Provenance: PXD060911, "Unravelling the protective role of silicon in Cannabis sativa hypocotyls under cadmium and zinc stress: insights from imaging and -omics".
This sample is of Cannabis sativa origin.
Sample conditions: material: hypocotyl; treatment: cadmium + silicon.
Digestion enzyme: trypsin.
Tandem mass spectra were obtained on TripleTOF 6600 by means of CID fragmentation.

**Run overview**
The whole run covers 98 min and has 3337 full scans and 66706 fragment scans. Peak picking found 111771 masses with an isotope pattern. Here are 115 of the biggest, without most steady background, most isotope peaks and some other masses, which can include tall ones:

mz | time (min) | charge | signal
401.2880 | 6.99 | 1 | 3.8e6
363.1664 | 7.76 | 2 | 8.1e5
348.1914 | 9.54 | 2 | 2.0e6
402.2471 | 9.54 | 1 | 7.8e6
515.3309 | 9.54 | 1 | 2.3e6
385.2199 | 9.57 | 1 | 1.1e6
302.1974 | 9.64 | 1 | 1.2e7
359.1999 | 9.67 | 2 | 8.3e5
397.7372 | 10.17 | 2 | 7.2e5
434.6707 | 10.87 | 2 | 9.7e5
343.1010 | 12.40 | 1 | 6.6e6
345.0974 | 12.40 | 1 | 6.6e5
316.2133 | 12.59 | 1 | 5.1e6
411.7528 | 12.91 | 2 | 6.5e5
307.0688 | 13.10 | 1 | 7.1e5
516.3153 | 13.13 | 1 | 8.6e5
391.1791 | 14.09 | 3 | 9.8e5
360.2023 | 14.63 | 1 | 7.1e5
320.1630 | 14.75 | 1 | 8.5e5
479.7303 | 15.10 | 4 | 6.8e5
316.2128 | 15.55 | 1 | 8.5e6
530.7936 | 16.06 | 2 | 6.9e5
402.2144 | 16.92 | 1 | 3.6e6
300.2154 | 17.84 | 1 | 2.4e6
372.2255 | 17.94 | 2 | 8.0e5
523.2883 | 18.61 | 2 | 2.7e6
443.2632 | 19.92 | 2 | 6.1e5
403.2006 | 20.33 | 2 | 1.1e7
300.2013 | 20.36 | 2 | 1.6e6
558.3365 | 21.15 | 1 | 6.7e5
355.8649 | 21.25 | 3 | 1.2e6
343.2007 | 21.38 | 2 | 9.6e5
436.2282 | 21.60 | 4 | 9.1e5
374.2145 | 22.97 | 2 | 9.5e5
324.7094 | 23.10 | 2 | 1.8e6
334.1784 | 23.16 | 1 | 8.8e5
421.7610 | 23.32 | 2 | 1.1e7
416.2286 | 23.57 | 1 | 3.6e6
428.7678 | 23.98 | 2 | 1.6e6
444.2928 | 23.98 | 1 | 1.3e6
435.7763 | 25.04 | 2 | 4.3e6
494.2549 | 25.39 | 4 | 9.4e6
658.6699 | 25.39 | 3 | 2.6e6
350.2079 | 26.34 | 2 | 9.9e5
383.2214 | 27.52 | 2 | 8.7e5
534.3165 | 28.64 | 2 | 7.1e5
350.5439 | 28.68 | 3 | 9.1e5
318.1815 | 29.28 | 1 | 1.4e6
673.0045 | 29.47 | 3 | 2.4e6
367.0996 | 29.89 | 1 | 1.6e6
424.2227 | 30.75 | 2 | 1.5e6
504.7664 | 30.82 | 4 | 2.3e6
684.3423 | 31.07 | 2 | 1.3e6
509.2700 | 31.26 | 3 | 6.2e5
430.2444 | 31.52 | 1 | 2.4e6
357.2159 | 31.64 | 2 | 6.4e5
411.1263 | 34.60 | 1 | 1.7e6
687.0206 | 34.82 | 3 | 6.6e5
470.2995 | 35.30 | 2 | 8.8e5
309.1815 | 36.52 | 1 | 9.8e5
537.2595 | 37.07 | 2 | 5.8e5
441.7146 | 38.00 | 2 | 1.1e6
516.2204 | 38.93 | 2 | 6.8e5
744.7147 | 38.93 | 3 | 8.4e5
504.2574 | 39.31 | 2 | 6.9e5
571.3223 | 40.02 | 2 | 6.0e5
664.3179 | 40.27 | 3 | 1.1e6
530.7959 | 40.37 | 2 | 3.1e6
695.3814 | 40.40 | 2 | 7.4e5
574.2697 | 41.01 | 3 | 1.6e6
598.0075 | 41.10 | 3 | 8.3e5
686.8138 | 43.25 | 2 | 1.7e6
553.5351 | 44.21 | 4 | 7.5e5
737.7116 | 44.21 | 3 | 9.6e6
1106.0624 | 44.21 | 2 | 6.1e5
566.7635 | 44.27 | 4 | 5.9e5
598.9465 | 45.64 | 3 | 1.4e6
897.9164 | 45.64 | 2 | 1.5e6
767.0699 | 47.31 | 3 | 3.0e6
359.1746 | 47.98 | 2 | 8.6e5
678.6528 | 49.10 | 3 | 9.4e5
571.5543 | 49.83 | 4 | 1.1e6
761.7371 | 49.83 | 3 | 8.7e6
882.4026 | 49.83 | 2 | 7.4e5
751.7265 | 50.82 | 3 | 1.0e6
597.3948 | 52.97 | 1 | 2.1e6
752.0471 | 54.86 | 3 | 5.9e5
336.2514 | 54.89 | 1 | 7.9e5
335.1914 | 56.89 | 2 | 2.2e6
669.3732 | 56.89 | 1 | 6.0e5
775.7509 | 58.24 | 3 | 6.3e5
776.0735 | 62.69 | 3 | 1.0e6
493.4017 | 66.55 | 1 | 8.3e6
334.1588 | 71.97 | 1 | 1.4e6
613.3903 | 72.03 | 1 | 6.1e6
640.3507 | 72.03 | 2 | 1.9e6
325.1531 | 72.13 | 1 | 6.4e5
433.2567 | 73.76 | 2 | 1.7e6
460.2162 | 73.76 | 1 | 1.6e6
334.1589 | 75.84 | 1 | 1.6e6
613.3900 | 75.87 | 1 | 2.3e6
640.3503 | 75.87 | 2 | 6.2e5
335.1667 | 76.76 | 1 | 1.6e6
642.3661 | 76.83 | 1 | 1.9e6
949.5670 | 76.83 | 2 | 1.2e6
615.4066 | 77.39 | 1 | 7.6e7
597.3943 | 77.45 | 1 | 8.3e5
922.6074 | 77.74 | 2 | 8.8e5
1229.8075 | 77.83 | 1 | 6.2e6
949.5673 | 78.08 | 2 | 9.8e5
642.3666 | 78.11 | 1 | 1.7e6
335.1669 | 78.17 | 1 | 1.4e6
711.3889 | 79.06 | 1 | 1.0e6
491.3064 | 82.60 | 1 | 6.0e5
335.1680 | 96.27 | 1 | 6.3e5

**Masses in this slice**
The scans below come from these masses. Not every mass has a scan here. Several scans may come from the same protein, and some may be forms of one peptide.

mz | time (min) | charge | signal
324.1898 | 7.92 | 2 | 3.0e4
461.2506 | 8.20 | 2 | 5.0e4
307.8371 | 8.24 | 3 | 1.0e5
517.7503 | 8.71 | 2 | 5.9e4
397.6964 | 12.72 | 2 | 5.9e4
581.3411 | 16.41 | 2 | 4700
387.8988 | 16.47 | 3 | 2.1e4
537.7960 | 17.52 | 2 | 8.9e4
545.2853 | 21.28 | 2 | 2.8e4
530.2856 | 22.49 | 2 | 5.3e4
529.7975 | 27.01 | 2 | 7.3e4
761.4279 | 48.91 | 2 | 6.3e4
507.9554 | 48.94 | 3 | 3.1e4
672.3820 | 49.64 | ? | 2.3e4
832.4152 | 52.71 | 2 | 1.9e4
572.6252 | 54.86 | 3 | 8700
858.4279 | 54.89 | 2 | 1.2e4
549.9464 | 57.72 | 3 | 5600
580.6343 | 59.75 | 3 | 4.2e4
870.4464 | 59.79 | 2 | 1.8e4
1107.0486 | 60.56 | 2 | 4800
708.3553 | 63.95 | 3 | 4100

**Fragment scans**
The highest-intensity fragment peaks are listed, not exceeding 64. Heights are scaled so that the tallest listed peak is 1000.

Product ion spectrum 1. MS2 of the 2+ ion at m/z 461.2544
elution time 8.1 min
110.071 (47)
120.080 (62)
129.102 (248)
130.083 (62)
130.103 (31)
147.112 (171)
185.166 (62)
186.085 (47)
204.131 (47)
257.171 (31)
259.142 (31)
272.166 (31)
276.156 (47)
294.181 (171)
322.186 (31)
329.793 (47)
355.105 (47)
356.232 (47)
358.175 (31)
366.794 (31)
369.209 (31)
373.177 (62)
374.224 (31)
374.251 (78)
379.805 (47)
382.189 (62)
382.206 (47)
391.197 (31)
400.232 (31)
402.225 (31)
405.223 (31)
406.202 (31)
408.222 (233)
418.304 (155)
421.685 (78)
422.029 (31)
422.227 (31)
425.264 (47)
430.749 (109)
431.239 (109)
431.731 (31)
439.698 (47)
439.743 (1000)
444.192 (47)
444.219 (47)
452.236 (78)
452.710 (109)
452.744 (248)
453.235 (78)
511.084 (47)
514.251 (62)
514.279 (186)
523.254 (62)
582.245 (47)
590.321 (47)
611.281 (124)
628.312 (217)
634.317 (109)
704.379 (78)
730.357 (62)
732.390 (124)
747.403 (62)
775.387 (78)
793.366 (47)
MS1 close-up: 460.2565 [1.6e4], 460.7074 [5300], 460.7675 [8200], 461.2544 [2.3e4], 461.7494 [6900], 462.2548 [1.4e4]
Identified fragments: no assignments
Leading candidate: none found

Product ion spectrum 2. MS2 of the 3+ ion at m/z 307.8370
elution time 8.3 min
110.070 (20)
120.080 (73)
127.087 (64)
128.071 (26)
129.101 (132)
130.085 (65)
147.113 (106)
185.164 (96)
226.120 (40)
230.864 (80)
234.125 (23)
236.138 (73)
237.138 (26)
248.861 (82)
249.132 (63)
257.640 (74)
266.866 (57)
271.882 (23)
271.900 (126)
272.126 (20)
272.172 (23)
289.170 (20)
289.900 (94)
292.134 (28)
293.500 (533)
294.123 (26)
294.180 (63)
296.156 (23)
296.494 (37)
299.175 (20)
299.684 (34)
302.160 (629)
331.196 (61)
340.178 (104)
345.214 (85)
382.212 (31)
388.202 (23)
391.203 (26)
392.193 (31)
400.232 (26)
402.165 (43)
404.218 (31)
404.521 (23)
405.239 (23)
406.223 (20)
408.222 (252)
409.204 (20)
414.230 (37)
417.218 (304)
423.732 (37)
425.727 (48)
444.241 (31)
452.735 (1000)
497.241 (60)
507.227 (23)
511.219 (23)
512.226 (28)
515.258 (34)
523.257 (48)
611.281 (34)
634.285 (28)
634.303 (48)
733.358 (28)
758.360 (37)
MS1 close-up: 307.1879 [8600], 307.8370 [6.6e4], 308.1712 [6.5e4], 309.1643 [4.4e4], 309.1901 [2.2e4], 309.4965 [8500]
Identified fragments: {"precursor-NH3^3": 302.160, "y(4)": 408.222, "y(1)-H2O": 129.101, "y(1)": 147.113, "y(6)^2": 340.178, "b(4)^2": 257.640, "immonium F": 120.080, "y(1)-NH3": 130.085, "y(2)": 294.180, "b(4)-NH3": 497.241, "b(2)-NH3": 226.120, "b(7)-NH3": 758.360, "b(6)-NH3": 611.281}
Leading candidate: KNDRGGFK - favoured

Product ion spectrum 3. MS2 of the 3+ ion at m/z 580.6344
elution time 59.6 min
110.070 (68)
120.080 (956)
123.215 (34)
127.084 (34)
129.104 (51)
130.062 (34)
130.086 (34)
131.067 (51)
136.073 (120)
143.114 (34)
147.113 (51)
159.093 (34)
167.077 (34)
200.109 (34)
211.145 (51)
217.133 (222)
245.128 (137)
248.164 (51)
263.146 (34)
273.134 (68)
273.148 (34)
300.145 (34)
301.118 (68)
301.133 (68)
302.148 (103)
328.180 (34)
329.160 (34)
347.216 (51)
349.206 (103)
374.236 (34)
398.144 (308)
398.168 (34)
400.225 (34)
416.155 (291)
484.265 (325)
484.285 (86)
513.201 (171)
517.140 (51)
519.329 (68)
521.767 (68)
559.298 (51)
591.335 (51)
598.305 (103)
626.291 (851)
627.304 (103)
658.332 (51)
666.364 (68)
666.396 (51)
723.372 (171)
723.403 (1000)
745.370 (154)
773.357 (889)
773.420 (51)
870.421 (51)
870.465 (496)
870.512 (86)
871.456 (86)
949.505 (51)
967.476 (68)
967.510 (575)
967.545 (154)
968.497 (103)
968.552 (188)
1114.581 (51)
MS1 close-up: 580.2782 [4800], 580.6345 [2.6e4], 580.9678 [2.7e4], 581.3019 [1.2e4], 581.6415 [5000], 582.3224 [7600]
Identified fragments: {"y(7)": 723.403, "immonium F": 120.080, "b(6)": 773.357, "b(5)": 626.291, "y(9)": 967.510, "y(8)": 870.465, "y(9)^2": 484.265, "b(3)-H2O": 398.144, "b(3)": 416.155, "internal FP-CO": 217.133, "b(4)": 513.201, "a(6)": 745.370, "internal FP": 245.128, "immonium Y": 136.073, "internal PFG": 302.148, "y(3)": 349.206, "immonium H": 110.070, "a(2)": 273.134, "b(2)": 301.133, "y(1)": 147.113, "internal PL": 211.145, "y(2)": 248.164, "b(7)": 870.421, "y(9)-H2O": 949.505, "y(10)": 1114.581, "y(1)-NH3": 130.086}
Leading candidate: HYDPLFPFGFGLTTK - secure

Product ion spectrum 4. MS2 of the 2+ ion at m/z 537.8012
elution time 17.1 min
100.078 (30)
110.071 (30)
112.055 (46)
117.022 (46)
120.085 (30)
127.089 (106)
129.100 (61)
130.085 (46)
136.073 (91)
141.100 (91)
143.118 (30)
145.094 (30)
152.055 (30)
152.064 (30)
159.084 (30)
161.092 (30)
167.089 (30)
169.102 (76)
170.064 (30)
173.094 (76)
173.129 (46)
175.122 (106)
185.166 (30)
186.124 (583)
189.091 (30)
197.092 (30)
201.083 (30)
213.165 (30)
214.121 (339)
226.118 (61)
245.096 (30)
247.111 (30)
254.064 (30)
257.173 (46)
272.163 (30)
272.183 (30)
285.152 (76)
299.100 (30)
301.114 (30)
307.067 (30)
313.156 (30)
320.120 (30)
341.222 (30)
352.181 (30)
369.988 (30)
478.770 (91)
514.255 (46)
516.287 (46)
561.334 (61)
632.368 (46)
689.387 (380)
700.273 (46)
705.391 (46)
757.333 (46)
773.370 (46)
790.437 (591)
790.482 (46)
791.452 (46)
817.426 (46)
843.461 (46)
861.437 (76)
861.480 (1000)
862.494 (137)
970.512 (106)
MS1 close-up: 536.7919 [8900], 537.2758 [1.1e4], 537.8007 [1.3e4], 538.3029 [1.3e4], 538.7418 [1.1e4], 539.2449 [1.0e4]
Identified fragments: {"y(9)": 861.480, "y(8)": 790.437, "a(2)": 186.124, "y(7)": 689.387, "b(2)": 214.121, "y(1)": 175.122, "b(3)": 285.152, "y(5)": 561.334, "b(6)": 514.255, "y(6)": 632.368, "y(9)-H2O": 843.461, "b(2)-NH3": 197.092, "y(5)-H2O^2": 272.163}
Leading candidate: NVATGATITAR - secure

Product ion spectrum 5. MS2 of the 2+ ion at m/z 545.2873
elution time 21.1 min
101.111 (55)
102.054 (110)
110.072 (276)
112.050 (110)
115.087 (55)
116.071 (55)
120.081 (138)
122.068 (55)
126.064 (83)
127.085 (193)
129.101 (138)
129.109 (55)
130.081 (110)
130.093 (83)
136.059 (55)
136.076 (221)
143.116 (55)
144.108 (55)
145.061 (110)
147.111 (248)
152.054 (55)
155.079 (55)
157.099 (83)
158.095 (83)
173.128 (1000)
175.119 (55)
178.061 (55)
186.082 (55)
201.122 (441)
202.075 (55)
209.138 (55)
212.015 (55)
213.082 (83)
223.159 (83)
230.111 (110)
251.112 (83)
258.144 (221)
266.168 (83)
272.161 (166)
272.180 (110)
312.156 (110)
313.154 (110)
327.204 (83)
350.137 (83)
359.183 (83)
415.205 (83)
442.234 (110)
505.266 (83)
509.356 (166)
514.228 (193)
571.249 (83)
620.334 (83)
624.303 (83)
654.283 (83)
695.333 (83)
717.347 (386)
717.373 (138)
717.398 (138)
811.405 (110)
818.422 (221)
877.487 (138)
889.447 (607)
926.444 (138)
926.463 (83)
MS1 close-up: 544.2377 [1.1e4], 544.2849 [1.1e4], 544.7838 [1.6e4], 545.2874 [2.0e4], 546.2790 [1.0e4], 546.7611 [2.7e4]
Identified fragments: {"a(2)": 173.128, "y(8)": 889.447, "b(2)": 201.122, "y(6)": 717.347, "y(1)": 147.111, "y(2)-NH3": 258.144, "y(7)": 818.422, "b(3)": 272.161, "y(1)-H2O": 129.101, "b(9)-NH3": 926.444, "internal PDV": 312.156, "y(6)^2": 359.183, "internal PDVMQ": 571.249}
Leading candidate: TVATPDVMQK - uncertain

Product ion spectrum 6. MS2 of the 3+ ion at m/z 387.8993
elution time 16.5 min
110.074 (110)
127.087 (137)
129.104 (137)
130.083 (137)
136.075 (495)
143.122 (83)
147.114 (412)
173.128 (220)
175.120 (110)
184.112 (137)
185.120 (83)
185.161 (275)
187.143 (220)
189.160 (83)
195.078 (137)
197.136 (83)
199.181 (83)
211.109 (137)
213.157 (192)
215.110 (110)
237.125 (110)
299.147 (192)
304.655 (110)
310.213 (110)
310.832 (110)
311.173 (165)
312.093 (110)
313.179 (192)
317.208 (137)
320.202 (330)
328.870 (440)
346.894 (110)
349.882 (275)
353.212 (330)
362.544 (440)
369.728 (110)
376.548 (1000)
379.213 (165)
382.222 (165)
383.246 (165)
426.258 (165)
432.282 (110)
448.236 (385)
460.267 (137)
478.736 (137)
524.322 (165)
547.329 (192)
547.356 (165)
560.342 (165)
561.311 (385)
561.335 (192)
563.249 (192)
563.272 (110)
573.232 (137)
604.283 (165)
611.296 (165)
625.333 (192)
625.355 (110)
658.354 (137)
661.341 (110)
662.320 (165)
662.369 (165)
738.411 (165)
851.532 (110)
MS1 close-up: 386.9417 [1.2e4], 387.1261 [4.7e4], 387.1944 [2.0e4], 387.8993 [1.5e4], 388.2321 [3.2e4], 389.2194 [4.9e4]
Identified fragments: {"y(1)": 147.114, "y(9)^3": 349.882, "y(5)^2": 313.179, "y(5)": 625.333, "b(3)": 311.173, "precursor-NH3^3": 382.222, "y(3)": 383.246, "y(7)^2": 426.258, "y(9)^2": 524.322, "y(6)": 738.411, "y(1)-H2O": 129.104, "a(2)": 184.112, "b(2)-NH3": 195.078, "immonium H": 110.074, "y(5)-NH3^2": 304.655}
Leading candidate: NPVLINQHVK - probable

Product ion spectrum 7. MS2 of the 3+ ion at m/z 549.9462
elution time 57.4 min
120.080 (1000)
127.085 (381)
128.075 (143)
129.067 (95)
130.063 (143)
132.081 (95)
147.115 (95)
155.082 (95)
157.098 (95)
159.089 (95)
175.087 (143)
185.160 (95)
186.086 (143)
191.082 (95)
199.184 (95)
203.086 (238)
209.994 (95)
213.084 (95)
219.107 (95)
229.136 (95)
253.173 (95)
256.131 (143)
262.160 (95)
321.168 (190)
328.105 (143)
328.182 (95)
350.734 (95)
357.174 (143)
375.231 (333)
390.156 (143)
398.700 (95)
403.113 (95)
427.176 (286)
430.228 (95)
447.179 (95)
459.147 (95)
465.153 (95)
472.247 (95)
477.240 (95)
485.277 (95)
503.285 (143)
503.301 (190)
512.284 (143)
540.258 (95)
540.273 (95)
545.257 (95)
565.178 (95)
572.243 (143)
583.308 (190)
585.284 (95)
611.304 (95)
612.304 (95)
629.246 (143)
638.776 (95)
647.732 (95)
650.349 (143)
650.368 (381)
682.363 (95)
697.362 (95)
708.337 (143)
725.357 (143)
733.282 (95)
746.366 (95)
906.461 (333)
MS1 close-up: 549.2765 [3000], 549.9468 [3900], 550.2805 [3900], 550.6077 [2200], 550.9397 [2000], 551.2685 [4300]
Identified fragments: {"immonium F": 120.080, "y(5)": 650.368, "y(3)": 375.231, "y(8)": 906.461, "b(2)": 203.086, "y(4)": 503.301, "a(2)": 175.087, "y(4)-H2O": 485.277, "internal PDDVL": 540.273, "internal PDDVLA": 611.304}
Leading candidate: AMPDDVLANAFQISR - favoured

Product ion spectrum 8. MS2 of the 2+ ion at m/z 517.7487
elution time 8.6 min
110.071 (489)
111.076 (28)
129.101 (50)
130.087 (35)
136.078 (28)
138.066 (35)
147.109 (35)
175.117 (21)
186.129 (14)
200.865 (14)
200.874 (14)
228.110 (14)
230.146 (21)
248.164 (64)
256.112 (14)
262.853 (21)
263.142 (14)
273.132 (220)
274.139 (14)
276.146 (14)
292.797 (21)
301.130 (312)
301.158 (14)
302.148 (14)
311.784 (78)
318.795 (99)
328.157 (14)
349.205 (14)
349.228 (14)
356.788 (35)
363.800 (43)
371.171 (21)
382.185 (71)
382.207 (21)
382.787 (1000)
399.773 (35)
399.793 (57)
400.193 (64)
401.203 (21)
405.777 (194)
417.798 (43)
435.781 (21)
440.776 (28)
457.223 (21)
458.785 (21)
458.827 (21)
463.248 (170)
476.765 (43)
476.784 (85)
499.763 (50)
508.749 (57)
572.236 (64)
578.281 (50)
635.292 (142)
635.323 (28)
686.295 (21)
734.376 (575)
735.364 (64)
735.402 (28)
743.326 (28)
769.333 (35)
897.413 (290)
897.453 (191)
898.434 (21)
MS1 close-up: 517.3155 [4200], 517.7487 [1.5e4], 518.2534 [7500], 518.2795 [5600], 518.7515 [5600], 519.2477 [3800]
Identified fragments: {"y(8)": 734.376, "immonium H": 110.071, "b(2)": 301.130, "a(2)": 273.132, "y(5)": 463.248, "y(7)": 635.292, "b(3)-H2O": 382.185, "y(2)": 248.164, "b(3)": 400.193, "b(5)": 572.236, "precursor-H2O^2": 508.749, "y(1)-H2O": 129.101, "y(6)": 578.281, "y(1)-NH3": 130.087, "b(8)-H2O": 769.333, "immonium Y": 136.078, "y(2)-H2O": 230.146, "b(4)": 457.223, "b(7)": 686.295, "internal YV": 263.142, "y(3)": 349.205}
Leading candidate: HYVGDGGTTK - secure

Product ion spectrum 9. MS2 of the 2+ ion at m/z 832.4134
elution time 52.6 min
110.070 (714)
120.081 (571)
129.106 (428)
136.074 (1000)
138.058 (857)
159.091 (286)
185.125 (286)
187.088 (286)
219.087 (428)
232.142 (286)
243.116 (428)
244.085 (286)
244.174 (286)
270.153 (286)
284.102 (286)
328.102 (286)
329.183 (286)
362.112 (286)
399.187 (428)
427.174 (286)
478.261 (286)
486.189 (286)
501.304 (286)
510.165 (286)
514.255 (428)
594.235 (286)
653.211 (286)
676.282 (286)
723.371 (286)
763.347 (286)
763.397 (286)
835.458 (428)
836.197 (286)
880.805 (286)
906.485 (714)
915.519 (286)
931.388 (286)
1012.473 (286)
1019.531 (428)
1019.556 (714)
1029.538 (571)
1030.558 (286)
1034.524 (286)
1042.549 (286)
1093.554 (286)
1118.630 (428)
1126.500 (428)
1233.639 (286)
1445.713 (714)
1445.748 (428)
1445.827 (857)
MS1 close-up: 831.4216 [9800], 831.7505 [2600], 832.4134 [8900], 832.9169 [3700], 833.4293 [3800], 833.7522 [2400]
Identified fragments: {"y(8)": 906.485, "y(9)": 1019.556, "immonium F": 120.081, "y(7)": 835.458, "y(10)": 1118.630, "y(13)": 1445.748, "y(13)^2": 723.371, "y(11)": 1233.639}
Leading candidate: AM(+15.99)PDDVLANAFQISR - probable

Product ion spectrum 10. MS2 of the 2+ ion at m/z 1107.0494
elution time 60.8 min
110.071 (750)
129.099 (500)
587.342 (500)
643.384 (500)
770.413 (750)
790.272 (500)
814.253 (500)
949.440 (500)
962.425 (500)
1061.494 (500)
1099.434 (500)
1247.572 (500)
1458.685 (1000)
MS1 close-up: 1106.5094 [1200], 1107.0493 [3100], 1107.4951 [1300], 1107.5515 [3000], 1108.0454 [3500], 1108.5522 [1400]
Identified fragments: {"y(12)": 1458.685, "b(9)-NH3": 949.440, "y(8)": 962.425, "y(9)": 1061.494, "y(10)": 1247.572}
Leading candidate: ITITDPNPNWVMEDMPIAR - probable

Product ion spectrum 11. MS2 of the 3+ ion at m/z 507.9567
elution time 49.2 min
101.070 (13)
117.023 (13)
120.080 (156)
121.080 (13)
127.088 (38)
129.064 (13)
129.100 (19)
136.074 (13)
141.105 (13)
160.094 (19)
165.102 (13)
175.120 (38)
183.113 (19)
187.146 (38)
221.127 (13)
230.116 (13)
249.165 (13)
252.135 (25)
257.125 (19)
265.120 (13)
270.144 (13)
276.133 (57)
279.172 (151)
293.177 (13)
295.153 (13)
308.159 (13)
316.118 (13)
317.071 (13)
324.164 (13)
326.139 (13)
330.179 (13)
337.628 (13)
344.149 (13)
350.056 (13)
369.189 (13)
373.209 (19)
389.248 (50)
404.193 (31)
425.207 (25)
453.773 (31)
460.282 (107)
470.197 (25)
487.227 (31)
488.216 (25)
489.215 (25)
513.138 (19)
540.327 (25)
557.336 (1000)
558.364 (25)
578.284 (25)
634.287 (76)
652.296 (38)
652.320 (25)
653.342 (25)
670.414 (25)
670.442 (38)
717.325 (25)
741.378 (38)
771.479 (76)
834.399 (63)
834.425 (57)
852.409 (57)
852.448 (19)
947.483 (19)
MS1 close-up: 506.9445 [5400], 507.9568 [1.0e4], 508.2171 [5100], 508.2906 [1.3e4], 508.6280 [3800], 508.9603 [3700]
Identified fragments: {"y(5)": 557.336, "immonium F": 120.080, "y(5)^2": 279.172, "y(4)": 460.282, "b(5)-H2O": 634.287, "y(7)": 771.479, "b(2)": 276.133, "b(7)-H2O": 834.425, "b(7)": 852.409, "y(3)": 389.248, "y(1)": 175.120, "b(3)": 404.193, "b(4)-H2O": 487.227, "b(4)-NH3": 488.216, "b(5)": 652.320, "y(6)": 670.414, "internal QQ": 257.125, "b(8)-H2O": 947.483, "immonium Q": 101.070, "internal PAT": 270.144}
Leading candidate: FQQTFVTIPATLR - secure

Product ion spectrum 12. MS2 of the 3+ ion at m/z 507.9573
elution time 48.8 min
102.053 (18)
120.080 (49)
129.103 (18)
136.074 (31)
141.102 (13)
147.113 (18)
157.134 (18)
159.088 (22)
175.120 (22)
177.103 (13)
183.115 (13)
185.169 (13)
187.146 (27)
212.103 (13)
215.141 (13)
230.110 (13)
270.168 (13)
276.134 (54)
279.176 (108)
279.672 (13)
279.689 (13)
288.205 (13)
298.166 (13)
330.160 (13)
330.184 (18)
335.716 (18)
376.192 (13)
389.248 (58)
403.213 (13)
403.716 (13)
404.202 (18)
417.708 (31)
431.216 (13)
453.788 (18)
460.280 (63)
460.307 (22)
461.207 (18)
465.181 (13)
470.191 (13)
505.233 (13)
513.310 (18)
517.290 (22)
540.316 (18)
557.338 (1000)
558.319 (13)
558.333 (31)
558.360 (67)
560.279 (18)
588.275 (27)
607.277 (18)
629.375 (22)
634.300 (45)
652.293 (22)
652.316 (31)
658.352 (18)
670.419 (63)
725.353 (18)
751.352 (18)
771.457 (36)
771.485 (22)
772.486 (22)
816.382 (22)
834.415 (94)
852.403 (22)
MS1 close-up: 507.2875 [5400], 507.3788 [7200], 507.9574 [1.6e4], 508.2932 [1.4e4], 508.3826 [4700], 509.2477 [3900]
The same precursor as scan 11 and at about the same time. The peaks in common include that scan's b(5), y(1), y(3), y(4), y(5), y(5)^2, y(6) and y(7).
Identified fragments: {"y(5)": 557.338, "y(5)^2": 279.176, "b(7)-H2O": 834.415, "y(4)": 460.280, "y(6)": 670.419, "y(3)": 389.248, "b(2)": 276.134, "immonium F": 120.080, "b(5)-H2O": 634.300, "b(5)": 652.316, "internal TI-CO": 187.146, "y(1)": 175.120, "y(7)": 771.485, "y(7) 13C": 772.486, "y(6)^2": 335.716, "y(5)-NH3": 540.316, "internal TI": 215.141, "y(5)-H2O^2": 270.168, "y(2)": 288.205, "a(3)": 376.192, "b(4)": 505.233}
Leading candidate: FQQTFVTIPATLR - secure

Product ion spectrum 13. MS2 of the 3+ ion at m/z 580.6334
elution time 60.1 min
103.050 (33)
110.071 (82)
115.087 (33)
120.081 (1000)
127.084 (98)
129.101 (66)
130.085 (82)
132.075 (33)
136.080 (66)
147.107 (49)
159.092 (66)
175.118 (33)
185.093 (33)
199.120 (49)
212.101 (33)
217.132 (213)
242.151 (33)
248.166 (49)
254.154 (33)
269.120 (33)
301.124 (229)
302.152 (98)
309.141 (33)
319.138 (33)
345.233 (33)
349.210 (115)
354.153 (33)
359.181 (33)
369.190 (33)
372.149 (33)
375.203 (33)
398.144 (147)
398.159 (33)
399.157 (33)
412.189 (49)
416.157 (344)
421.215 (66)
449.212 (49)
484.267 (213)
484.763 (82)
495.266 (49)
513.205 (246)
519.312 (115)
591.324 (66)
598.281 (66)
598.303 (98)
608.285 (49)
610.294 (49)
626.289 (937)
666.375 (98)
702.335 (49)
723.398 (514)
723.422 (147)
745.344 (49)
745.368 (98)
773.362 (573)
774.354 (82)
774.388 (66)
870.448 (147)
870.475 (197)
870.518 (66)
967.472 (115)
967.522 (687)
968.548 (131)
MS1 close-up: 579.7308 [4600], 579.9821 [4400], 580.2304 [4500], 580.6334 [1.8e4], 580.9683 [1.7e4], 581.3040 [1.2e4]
Same precursor as scan 3. Recurring here: that scan's b(4), b(5), b(6), y(3), y(7), y(8), y(9) and y(9)^2.
Identified fragments: {"immonium F": 120.081, "b(5)": 626.289, "y(9)": 967.522, "b(6)": 773.362, "y(7)": 723.398, "b(3)": 416.157, "b(4)": 513.205, "b(2)": 301.124, "y(9)^2": 484.267, "y(8)": 870.475, "b(3)-H2O": 398.144, "y(3)": 349.210, "y(5)": 519.312, "y(6)": 666.375, "a(6)": 745.368, "immonium H": 110.071, "y(1)-NH3": 130.085, "y(1)-H2O": 129.101, "b(5)-H2O": 608.285, "internal GFGL": 375.203}
Leading candidate: HYDPLFPFGFGLTTK - secure

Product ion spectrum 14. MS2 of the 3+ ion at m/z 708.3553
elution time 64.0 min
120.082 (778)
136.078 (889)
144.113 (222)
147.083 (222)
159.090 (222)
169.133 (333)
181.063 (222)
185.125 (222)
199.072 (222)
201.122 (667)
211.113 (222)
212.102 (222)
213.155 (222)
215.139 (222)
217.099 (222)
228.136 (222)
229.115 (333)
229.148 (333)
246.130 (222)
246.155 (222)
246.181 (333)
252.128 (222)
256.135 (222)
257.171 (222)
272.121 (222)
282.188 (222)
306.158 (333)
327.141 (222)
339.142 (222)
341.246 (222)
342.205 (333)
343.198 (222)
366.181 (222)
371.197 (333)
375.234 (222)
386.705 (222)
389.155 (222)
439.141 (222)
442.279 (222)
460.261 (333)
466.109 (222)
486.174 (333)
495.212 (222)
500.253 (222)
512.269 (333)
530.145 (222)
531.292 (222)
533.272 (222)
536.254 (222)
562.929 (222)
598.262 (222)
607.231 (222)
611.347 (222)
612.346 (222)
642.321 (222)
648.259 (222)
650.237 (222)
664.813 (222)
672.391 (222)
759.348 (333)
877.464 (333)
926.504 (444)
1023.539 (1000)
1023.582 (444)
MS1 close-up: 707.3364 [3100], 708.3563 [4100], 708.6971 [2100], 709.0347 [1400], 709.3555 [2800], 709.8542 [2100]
Identified fragments: {"y(9)": 1023.539, "a(2)": 201.122, "y(8)": 926.504, "b(2)": 229.115, "y(2)": 246.181, "b(3)": 342.205, "y(9)^2": 512.269, "immonium W": 159.090, "y(5)": 611.347}
Leading candidate: DLLAASWDDLPDSLVHEVK - outside chance

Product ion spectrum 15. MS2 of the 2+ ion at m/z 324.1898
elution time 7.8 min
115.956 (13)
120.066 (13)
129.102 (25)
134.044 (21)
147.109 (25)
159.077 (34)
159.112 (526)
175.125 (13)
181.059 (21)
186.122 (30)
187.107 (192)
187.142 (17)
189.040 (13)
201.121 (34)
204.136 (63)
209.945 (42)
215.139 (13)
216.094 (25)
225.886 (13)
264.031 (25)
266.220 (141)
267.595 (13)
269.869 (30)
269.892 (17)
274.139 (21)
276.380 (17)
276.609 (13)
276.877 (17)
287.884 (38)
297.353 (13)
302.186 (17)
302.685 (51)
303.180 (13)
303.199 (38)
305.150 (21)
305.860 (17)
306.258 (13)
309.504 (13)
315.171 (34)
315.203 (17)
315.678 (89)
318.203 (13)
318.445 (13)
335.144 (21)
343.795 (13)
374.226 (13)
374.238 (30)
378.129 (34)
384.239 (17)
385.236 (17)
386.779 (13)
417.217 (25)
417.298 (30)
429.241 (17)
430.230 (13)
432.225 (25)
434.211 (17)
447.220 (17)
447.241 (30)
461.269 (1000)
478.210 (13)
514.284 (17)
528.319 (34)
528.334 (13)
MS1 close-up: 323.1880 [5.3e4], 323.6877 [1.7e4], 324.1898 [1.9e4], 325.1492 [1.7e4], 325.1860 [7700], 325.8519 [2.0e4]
Identified fragments: {"y(5)": 461.269, "a(2)": 159.112, "b(2)": 187.107, "precursor-NH3^2": 315.678, "y(2)": 204.136, "y(3)": 303.199, "internal SA": 159.077, "y(2)-H2O": 186.122, "y(4)": 374.238, "y(1)-H2O": 129.102, "y(1)": 147.109, "b(3)": 274.139}
Leading candidate: SVSAVGK - probable

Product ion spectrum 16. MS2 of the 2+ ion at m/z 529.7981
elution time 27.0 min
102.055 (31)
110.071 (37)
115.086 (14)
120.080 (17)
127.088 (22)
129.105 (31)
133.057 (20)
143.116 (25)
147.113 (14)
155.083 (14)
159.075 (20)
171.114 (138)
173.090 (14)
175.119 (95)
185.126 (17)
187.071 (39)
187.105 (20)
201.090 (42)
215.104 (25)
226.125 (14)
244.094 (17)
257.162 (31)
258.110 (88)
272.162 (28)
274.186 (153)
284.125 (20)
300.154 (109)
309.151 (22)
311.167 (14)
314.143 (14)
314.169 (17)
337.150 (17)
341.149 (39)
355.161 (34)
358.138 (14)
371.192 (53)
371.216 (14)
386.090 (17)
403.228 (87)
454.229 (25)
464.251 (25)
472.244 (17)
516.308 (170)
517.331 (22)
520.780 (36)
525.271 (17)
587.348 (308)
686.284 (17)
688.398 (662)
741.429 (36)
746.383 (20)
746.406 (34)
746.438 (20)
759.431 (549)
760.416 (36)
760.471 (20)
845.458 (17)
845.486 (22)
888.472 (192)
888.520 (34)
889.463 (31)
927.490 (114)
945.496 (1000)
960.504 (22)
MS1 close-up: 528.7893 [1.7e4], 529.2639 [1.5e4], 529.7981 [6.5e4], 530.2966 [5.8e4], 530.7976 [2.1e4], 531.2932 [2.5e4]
Identified fragments: {"y(9)": 945.496, "y(6)": 688.398, "y(7)": 759.431, "y(5)": 587.348, "y(8)": 888.472, "y(4)": 516.308, "y(2)": 274.186, "b(2)": 171.114, "y(9)-H2O": 927.490, "b(3)": 300.154, "y(1)": 175.119, "internal GEA": 258.110, "y(3)": 403.228, "b(4)": 371.192, "internal GE": 187.071, "y(7)-H2O": 741.429, "immonium E": 102.055, "y(2)-NH3": 257.162, "a(3)": 272.162, "a(2)": 143.116, "b(5)-H2O": 454.229, "y(9)-H2O^2": 464.251, "internal GE-CO": 159.075, "internal AL": 185.126, "internal ALE": 314.169, "b(5)": 472.244, "b(6)-H2O": 525.271, "internal AT-H2O": 155.083, "internal AT": 173.090, "y(7)-H2O^2": 371.216}
Leading candidate: IGEATALEVR - secure

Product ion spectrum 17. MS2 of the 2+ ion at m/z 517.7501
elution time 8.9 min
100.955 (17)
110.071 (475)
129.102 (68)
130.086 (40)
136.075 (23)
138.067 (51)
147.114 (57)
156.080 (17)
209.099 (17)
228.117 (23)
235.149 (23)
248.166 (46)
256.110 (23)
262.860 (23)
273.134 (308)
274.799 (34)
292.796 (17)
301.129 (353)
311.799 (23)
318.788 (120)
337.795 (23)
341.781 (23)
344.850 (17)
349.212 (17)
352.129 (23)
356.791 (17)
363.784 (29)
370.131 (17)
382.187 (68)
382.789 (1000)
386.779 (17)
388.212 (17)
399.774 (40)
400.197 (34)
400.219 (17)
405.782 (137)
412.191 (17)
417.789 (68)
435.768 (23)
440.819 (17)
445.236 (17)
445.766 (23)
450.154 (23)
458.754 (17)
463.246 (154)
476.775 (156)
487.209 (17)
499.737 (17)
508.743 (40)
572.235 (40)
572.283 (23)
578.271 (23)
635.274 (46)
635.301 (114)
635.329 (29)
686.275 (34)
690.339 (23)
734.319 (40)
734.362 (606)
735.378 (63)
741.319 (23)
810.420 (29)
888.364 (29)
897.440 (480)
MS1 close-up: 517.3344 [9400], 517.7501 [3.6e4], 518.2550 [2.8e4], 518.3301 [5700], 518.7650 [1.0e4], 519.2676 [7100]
The same precursor as scan 8 and at about the same time. The peaks in common include scan 8's b(2), b(3), b(5), y(3), y(5), y(6), y(7) and y(8).
Identified fragments: {"y(8)": 734.362, "y(9)": 897.440, "immonium H": 110.071, "b(2)": 301.129, "a(2)": 273.134, "y(5)": 463.246, "y(7)": 635.301, "y(1)-H2O": 129.102, "b(3)-H2O": 382.187, "y(1)": 147.114, "y(1)-NH3": 130.086, "precursor-H2O^2": 508.743, "b(5)": 572.235, "b(3)": 400.197, "immonium Y": 136.075, "y(6)": 578.271, "y(3)": 349.212, "y(4)-H2O": 388.212, "y(5)-H2O": 445.236}
Leading candidate: HYVGDGGTTK - secure

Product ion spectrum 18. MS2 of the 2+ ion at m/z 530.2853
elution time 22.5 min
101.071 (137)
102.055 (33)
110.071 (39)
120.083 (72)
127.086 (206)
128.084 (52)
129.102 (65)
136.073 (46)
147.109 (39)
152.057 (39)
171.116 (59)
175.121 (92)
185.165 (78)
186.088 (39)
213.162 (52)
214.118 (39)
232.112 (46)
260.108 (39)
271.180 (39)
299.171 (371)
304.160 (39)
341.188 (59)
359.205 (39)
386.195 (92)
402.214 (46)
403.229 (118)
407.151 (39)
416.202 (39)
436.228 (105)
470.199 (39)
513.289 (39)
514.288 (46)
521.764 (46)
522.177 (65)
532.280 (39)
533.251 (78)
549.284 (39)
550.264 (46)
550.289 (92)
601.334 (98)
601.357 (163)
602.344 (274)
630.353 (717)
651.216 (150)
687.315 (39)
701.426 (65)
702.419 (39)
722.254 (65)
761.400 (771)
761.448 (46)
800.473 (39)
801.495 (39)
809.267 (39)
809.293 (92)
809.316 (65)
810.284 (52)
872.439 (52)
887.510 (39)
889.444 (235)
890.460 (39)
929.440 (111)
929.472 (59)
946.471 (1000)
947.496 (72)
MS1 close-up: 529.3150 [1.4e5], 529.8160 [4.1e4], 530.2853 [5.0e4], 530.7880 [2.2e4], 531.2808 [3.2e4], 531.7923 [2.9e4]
Identified fragments: {"y(8)": 946.471, "y(6)": 761.400, "y(5)": 630.353, "b(3)": 299.171, "y(7)": 889.444, "immonium Q": 101.071, "y(3)": 403.229, "y(8)-NH3": 929.440, "y(7)-H2O^2": 436.228, "y(1)": 175.121, "b(2)": 171.116, "y(7)-NH3": 872.439, "precursor-NH3^2": 521.764, "internal GQ": 186.088, "a(3)": 271.180, "y(2)": 304.160, "immonium E": 102.055}
Leading candidate: IGQMVQVER - secure

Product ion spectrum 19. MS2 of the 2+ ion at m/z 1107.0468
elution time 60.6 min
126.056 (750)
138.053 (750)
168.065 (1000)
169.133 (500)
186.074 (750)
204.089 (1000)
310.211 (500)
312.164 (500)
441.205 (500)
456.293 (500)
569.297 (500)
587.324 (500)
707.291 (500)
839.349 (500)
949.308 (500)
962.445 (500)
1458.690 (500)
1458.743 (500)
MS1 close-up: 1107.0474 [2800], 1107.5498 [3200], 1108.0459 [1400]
Identified fragments: {"b(3)-H2O": 310.211, "y(4)": 456.293, "y(5)": 587.324, "y(8)": 962.445, "y(12)": 1458.690}
Leading candidate: ITITDPNPNWVMEDMPIAR - uncertain

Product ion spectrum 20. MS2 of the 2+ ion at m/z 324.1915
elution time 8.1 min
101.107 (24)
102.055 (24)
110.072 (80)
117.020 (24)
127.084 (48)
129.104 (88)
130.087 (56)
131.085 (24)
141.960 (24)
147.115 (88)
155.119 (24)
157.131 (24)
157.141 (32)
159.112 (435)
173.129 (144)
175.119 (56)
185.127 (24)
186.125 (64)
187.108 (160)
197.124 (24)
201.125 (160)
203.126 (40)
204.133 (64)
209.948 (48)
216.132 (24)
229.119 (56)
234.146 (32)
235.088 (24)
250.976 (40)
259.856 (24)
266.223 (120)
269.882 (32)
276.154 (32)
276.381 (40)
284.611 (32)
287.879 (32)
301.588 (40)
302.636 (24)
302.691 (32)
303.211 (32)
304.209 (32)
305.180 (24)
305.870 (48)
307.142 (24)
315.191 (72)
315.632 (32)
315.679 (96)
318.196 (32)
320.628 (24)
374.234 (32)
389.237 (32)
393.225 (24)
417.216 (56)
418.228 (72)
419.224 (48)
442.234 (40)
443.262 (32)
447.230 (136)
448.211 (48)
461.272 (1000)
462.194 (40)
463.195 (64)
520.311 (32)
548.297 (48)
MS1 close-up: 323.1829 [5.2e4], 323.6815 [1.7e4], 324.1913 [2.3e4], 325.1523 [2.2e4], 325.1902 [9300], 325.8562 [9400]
Same precursor as scan 15 and at about the same time. Recurring here: that scan's b(2), y(1), y(2), y(4) and y(5).
Identified fragments: {"y(5)": 461.272, "a(2)": 159.112, "b(2)": 187.108, "precursor-NH3^2": 315.679, "y(1)-H2O": 129.104, "y(1)": 147.115, "precursor-H2O^2": 315.191, "y(2)-H2O": 186.125, "y(2)": 204.133, "y(1)-NH3": 130.087, "y(4)": 374.234, "y(5)-H2O": 443.262, "immonium K": 101.107}
Leading candidate: SVSAVGK - favoured

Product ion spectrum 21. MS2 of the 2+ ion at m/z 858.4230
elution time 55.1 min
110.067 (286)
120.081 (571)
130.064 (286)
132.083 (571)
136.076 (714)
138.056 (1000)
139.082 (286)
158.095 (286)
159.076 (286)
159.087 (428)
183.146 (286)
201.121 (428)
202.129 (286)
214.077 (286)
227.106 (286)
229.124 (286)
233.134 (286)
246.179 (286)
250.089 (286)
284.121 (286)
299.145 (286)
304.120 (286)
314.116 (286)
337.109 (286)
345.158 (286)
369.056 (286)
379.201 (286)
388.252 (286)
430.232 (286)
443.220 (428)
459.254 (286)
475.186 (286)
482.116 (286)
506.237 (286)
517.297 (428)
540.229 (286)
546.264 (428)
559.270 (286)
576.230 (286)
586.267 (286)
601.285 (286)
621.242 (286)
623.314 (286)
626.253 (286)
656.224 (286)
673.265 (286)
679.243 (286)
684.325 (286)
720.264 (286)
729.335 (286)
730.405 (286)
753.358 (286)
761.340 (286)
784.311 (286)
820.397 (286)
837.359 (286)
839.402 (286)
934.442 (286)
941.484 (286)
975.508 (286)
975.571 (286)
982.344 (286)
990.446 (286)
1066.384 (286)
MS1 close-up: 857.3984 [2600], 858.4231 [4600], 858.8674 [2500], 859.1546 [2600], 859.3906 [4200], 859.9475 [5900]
Identified fragments: {"y(4)": 517.297, "b(2)": 159.076, "y(3)": 388.252, "y(6)": 730.405, "y(8)": 975.508}
Leading candidate: ASPEAWVNMVNEIQK - probable

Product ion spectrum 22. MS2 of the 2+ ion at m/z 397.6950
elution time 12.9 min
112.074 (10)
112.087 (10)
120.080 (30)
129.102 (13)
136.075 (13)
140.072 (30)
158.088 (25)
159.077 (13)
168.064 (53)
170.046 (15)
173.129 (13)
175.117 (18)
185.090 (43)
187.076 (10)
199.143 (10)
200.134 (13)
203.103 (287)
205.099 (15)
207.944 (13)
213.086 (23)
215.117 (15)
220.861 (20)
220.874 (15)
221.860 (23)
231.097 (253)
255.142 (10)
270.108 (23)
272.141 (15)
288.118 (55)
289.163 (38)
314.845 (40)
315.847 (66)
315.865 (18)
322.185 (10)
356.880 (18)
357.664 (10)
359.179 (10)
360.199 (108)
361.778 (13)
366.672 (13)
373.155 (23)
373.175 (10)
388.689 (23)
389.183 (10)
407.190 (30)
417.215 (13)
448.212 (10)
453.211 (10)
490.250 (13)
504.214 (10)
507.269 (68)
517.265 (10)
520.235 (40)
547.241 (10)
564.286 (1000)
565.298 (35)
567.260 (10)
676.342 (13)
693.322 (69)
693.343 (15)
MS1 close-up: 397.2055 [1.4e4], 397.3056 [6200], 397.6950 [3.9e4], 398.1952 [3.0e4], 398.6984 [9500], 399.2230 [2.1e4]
Identified fragments: {"y(6)": 564.286, "a(2)": 203.103, "b(2)": 231.097, "y(4)": 360.199, "y(7)": 693.322, "y(5)": 507.269, "b(3)": 288.118, "y(3)": 289.163, "immonium F": 120.080, "b(2)-H2O": 213.086, "b(3)-H2O": 270.108, "precursor-H2O^2": 388.689, "y(1)": 175.117, "y(2)-NH3": 215.117, "y(5)-NH3": 490.250, "immonium R-NH3": 112.087, "precursor-NH3^2": 389.183}
Leading candidate: TEGFAGGR - secure

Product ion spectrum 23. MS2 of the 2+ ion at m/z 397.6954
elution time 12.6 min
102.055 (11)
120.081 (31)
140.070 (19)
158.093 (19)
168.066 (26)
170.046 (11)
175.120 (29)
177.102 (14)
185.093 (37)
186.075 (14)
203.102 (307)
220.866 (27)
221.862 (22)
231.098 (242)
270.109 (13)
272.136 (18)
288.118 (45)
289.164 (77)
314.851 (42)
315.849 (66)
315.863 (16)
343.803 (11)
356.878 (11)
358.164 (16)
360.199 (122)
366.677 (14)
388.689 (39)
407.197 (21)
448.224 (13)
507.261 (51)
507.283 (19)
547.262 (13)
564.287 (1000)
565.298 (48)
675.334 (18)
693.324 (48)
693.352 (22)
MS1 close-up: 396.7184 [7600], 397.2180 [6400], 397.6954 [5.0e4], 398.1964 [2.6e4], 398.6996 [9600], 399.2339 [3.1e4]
Same precursor as scan 22 and at about the same time. Recurring here: scan 22's b(2), b(3), y(1), y(3), y(4), y(5), y(6) and y(7).
Identified fragments: {"y(6)": 564.287, "a(2)": 203.102, "b(2)": 231.098, "y(4)": 360.199, "y(3)": 289.164, "y(5)": 507.261, "y(7)": 693.324, "b(3)": 288.118, "precursor-H2O^2": 388.689, "immonium F": 120.081, "y(1)": 175.120, "y(1)-NH3": 158.093, "y(3)-NH3": 272.136, "y(7)-H2O": 675.334, "b(3)-H2O": 270.109, "y(6)-NH3": 547.262, "immonium E": 102.055}
Leading candidate: TEGFAGGR - secure

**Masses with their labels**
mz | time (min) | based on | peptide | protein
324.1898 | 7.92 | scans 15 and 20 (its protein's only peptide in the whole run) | SVSAVGK | HMG box domain-containing protein (A0A803NRC7) (rests on one peptide)
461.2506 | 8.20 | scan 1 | unknown | -
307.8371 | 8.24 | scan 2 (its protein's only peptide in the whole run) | KNDRGGFK (uncertain) | Uncharacterized protein (A0A803QBU1), if the peptide is right (rests on one peptide)
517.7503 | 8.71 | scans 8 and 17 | HYVGDGGTTK | beta-glucosidase (A0A7J6EPH7)
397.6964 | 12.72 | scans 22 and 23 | TEGFAGGR | Knottins-like domain-containing protein (A0A7J6DU61)
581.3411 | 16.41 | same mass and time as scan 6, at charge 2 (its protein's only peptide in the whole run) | NPVLINQHVK | glycerophosphodiester phosphodiesterase (A0A7J6GQ39) (rests on one peptide)
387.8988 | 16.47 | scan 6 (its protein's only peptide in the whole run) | NPVLINQHVK | glycerophosphodiester phosphodiesterase (A0A7J6GQ39) (rests on one peptide)
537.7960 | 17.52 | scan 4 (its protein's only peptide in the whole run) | NVATGATITAR | Uncharacterized protein (A0A7J6E9I3) (rests on one peptide)
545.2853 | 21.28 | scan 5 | TVATPDVMQK (uncertain) | beta-glucosidase (A0A7J6EPH7), if the peptide is right
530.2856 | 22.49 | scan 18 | IGQMVQVER | beta-glucosidase (A0A7J6EPH7)
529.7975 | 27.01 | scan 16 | IGEATALEVR | beta-glucosidase (A0A7J6EPH7)
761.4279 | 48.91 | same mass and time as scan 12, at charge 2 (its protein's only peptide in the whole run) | FQQTFVTIPATLR | peroxidase (A0A7J6FWI6) (rests on one peptide)
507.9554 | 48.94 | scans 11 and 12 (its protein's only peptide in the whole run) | FQQTFVTIPATLR | peroxidase (A0A7J6FWI6) (rests on one peptide)
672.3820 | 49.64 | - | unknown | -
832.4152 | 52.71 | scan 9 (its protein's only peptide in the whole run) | AM(+15.99)PDDVLANAFQISR | 11S seed storage protein (A0A7J6E205) (rests on one peptide)
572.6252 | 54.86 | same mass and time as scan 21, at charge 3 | ASPEAWVNMVNEIQK | beta-glucosidase (A0A7J6EPH7)
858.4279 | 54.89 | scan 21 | ASPEAWVNMVNEIQK | beta-glucosidase (A0A7J6EPH7)
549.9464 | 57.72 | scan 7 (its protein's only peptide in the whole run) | AMPDDVLANAFQISR (uncertain) | 11S seed storage protein (A0A7J6E205), if the peptide is right (rests on one peptide)
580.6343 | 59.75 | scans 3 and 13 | HYDPLFPFGFGLTTK | beta-glucosidase (A0A7J6EPH7)
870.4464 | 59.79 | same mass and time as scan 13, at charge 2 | HYDPLFPFGFGLTTK | beta-glucosidase (A0A7J6EPH7)
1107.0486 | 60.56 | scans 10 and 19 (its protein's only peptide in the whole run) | ITITDPNPNWVMEDMPIAR | Aldehyde oxidase GLOX (A0A7J6EIQ2) (rests on one peptide)
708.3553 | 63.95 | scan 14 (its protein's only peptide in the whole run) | DLLAASWDDLPDSLVHEVK (only a guess) | Succinate dehydrogenase subunit 5, mitochondrial (A0A7J6EBA7), if the peptide is right (rests on one peptide)

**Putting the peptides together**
- Scans 3, 8, 13, 16, 17, 18 and 21: 5 peptides of beta-glucosidase (F8388_020589, A0A7J6EPH7). These scans cover residues 51-59, 87-101, 160-169, 240-249 and 619-633 of its 636 residues. Scan 5 may belong here too.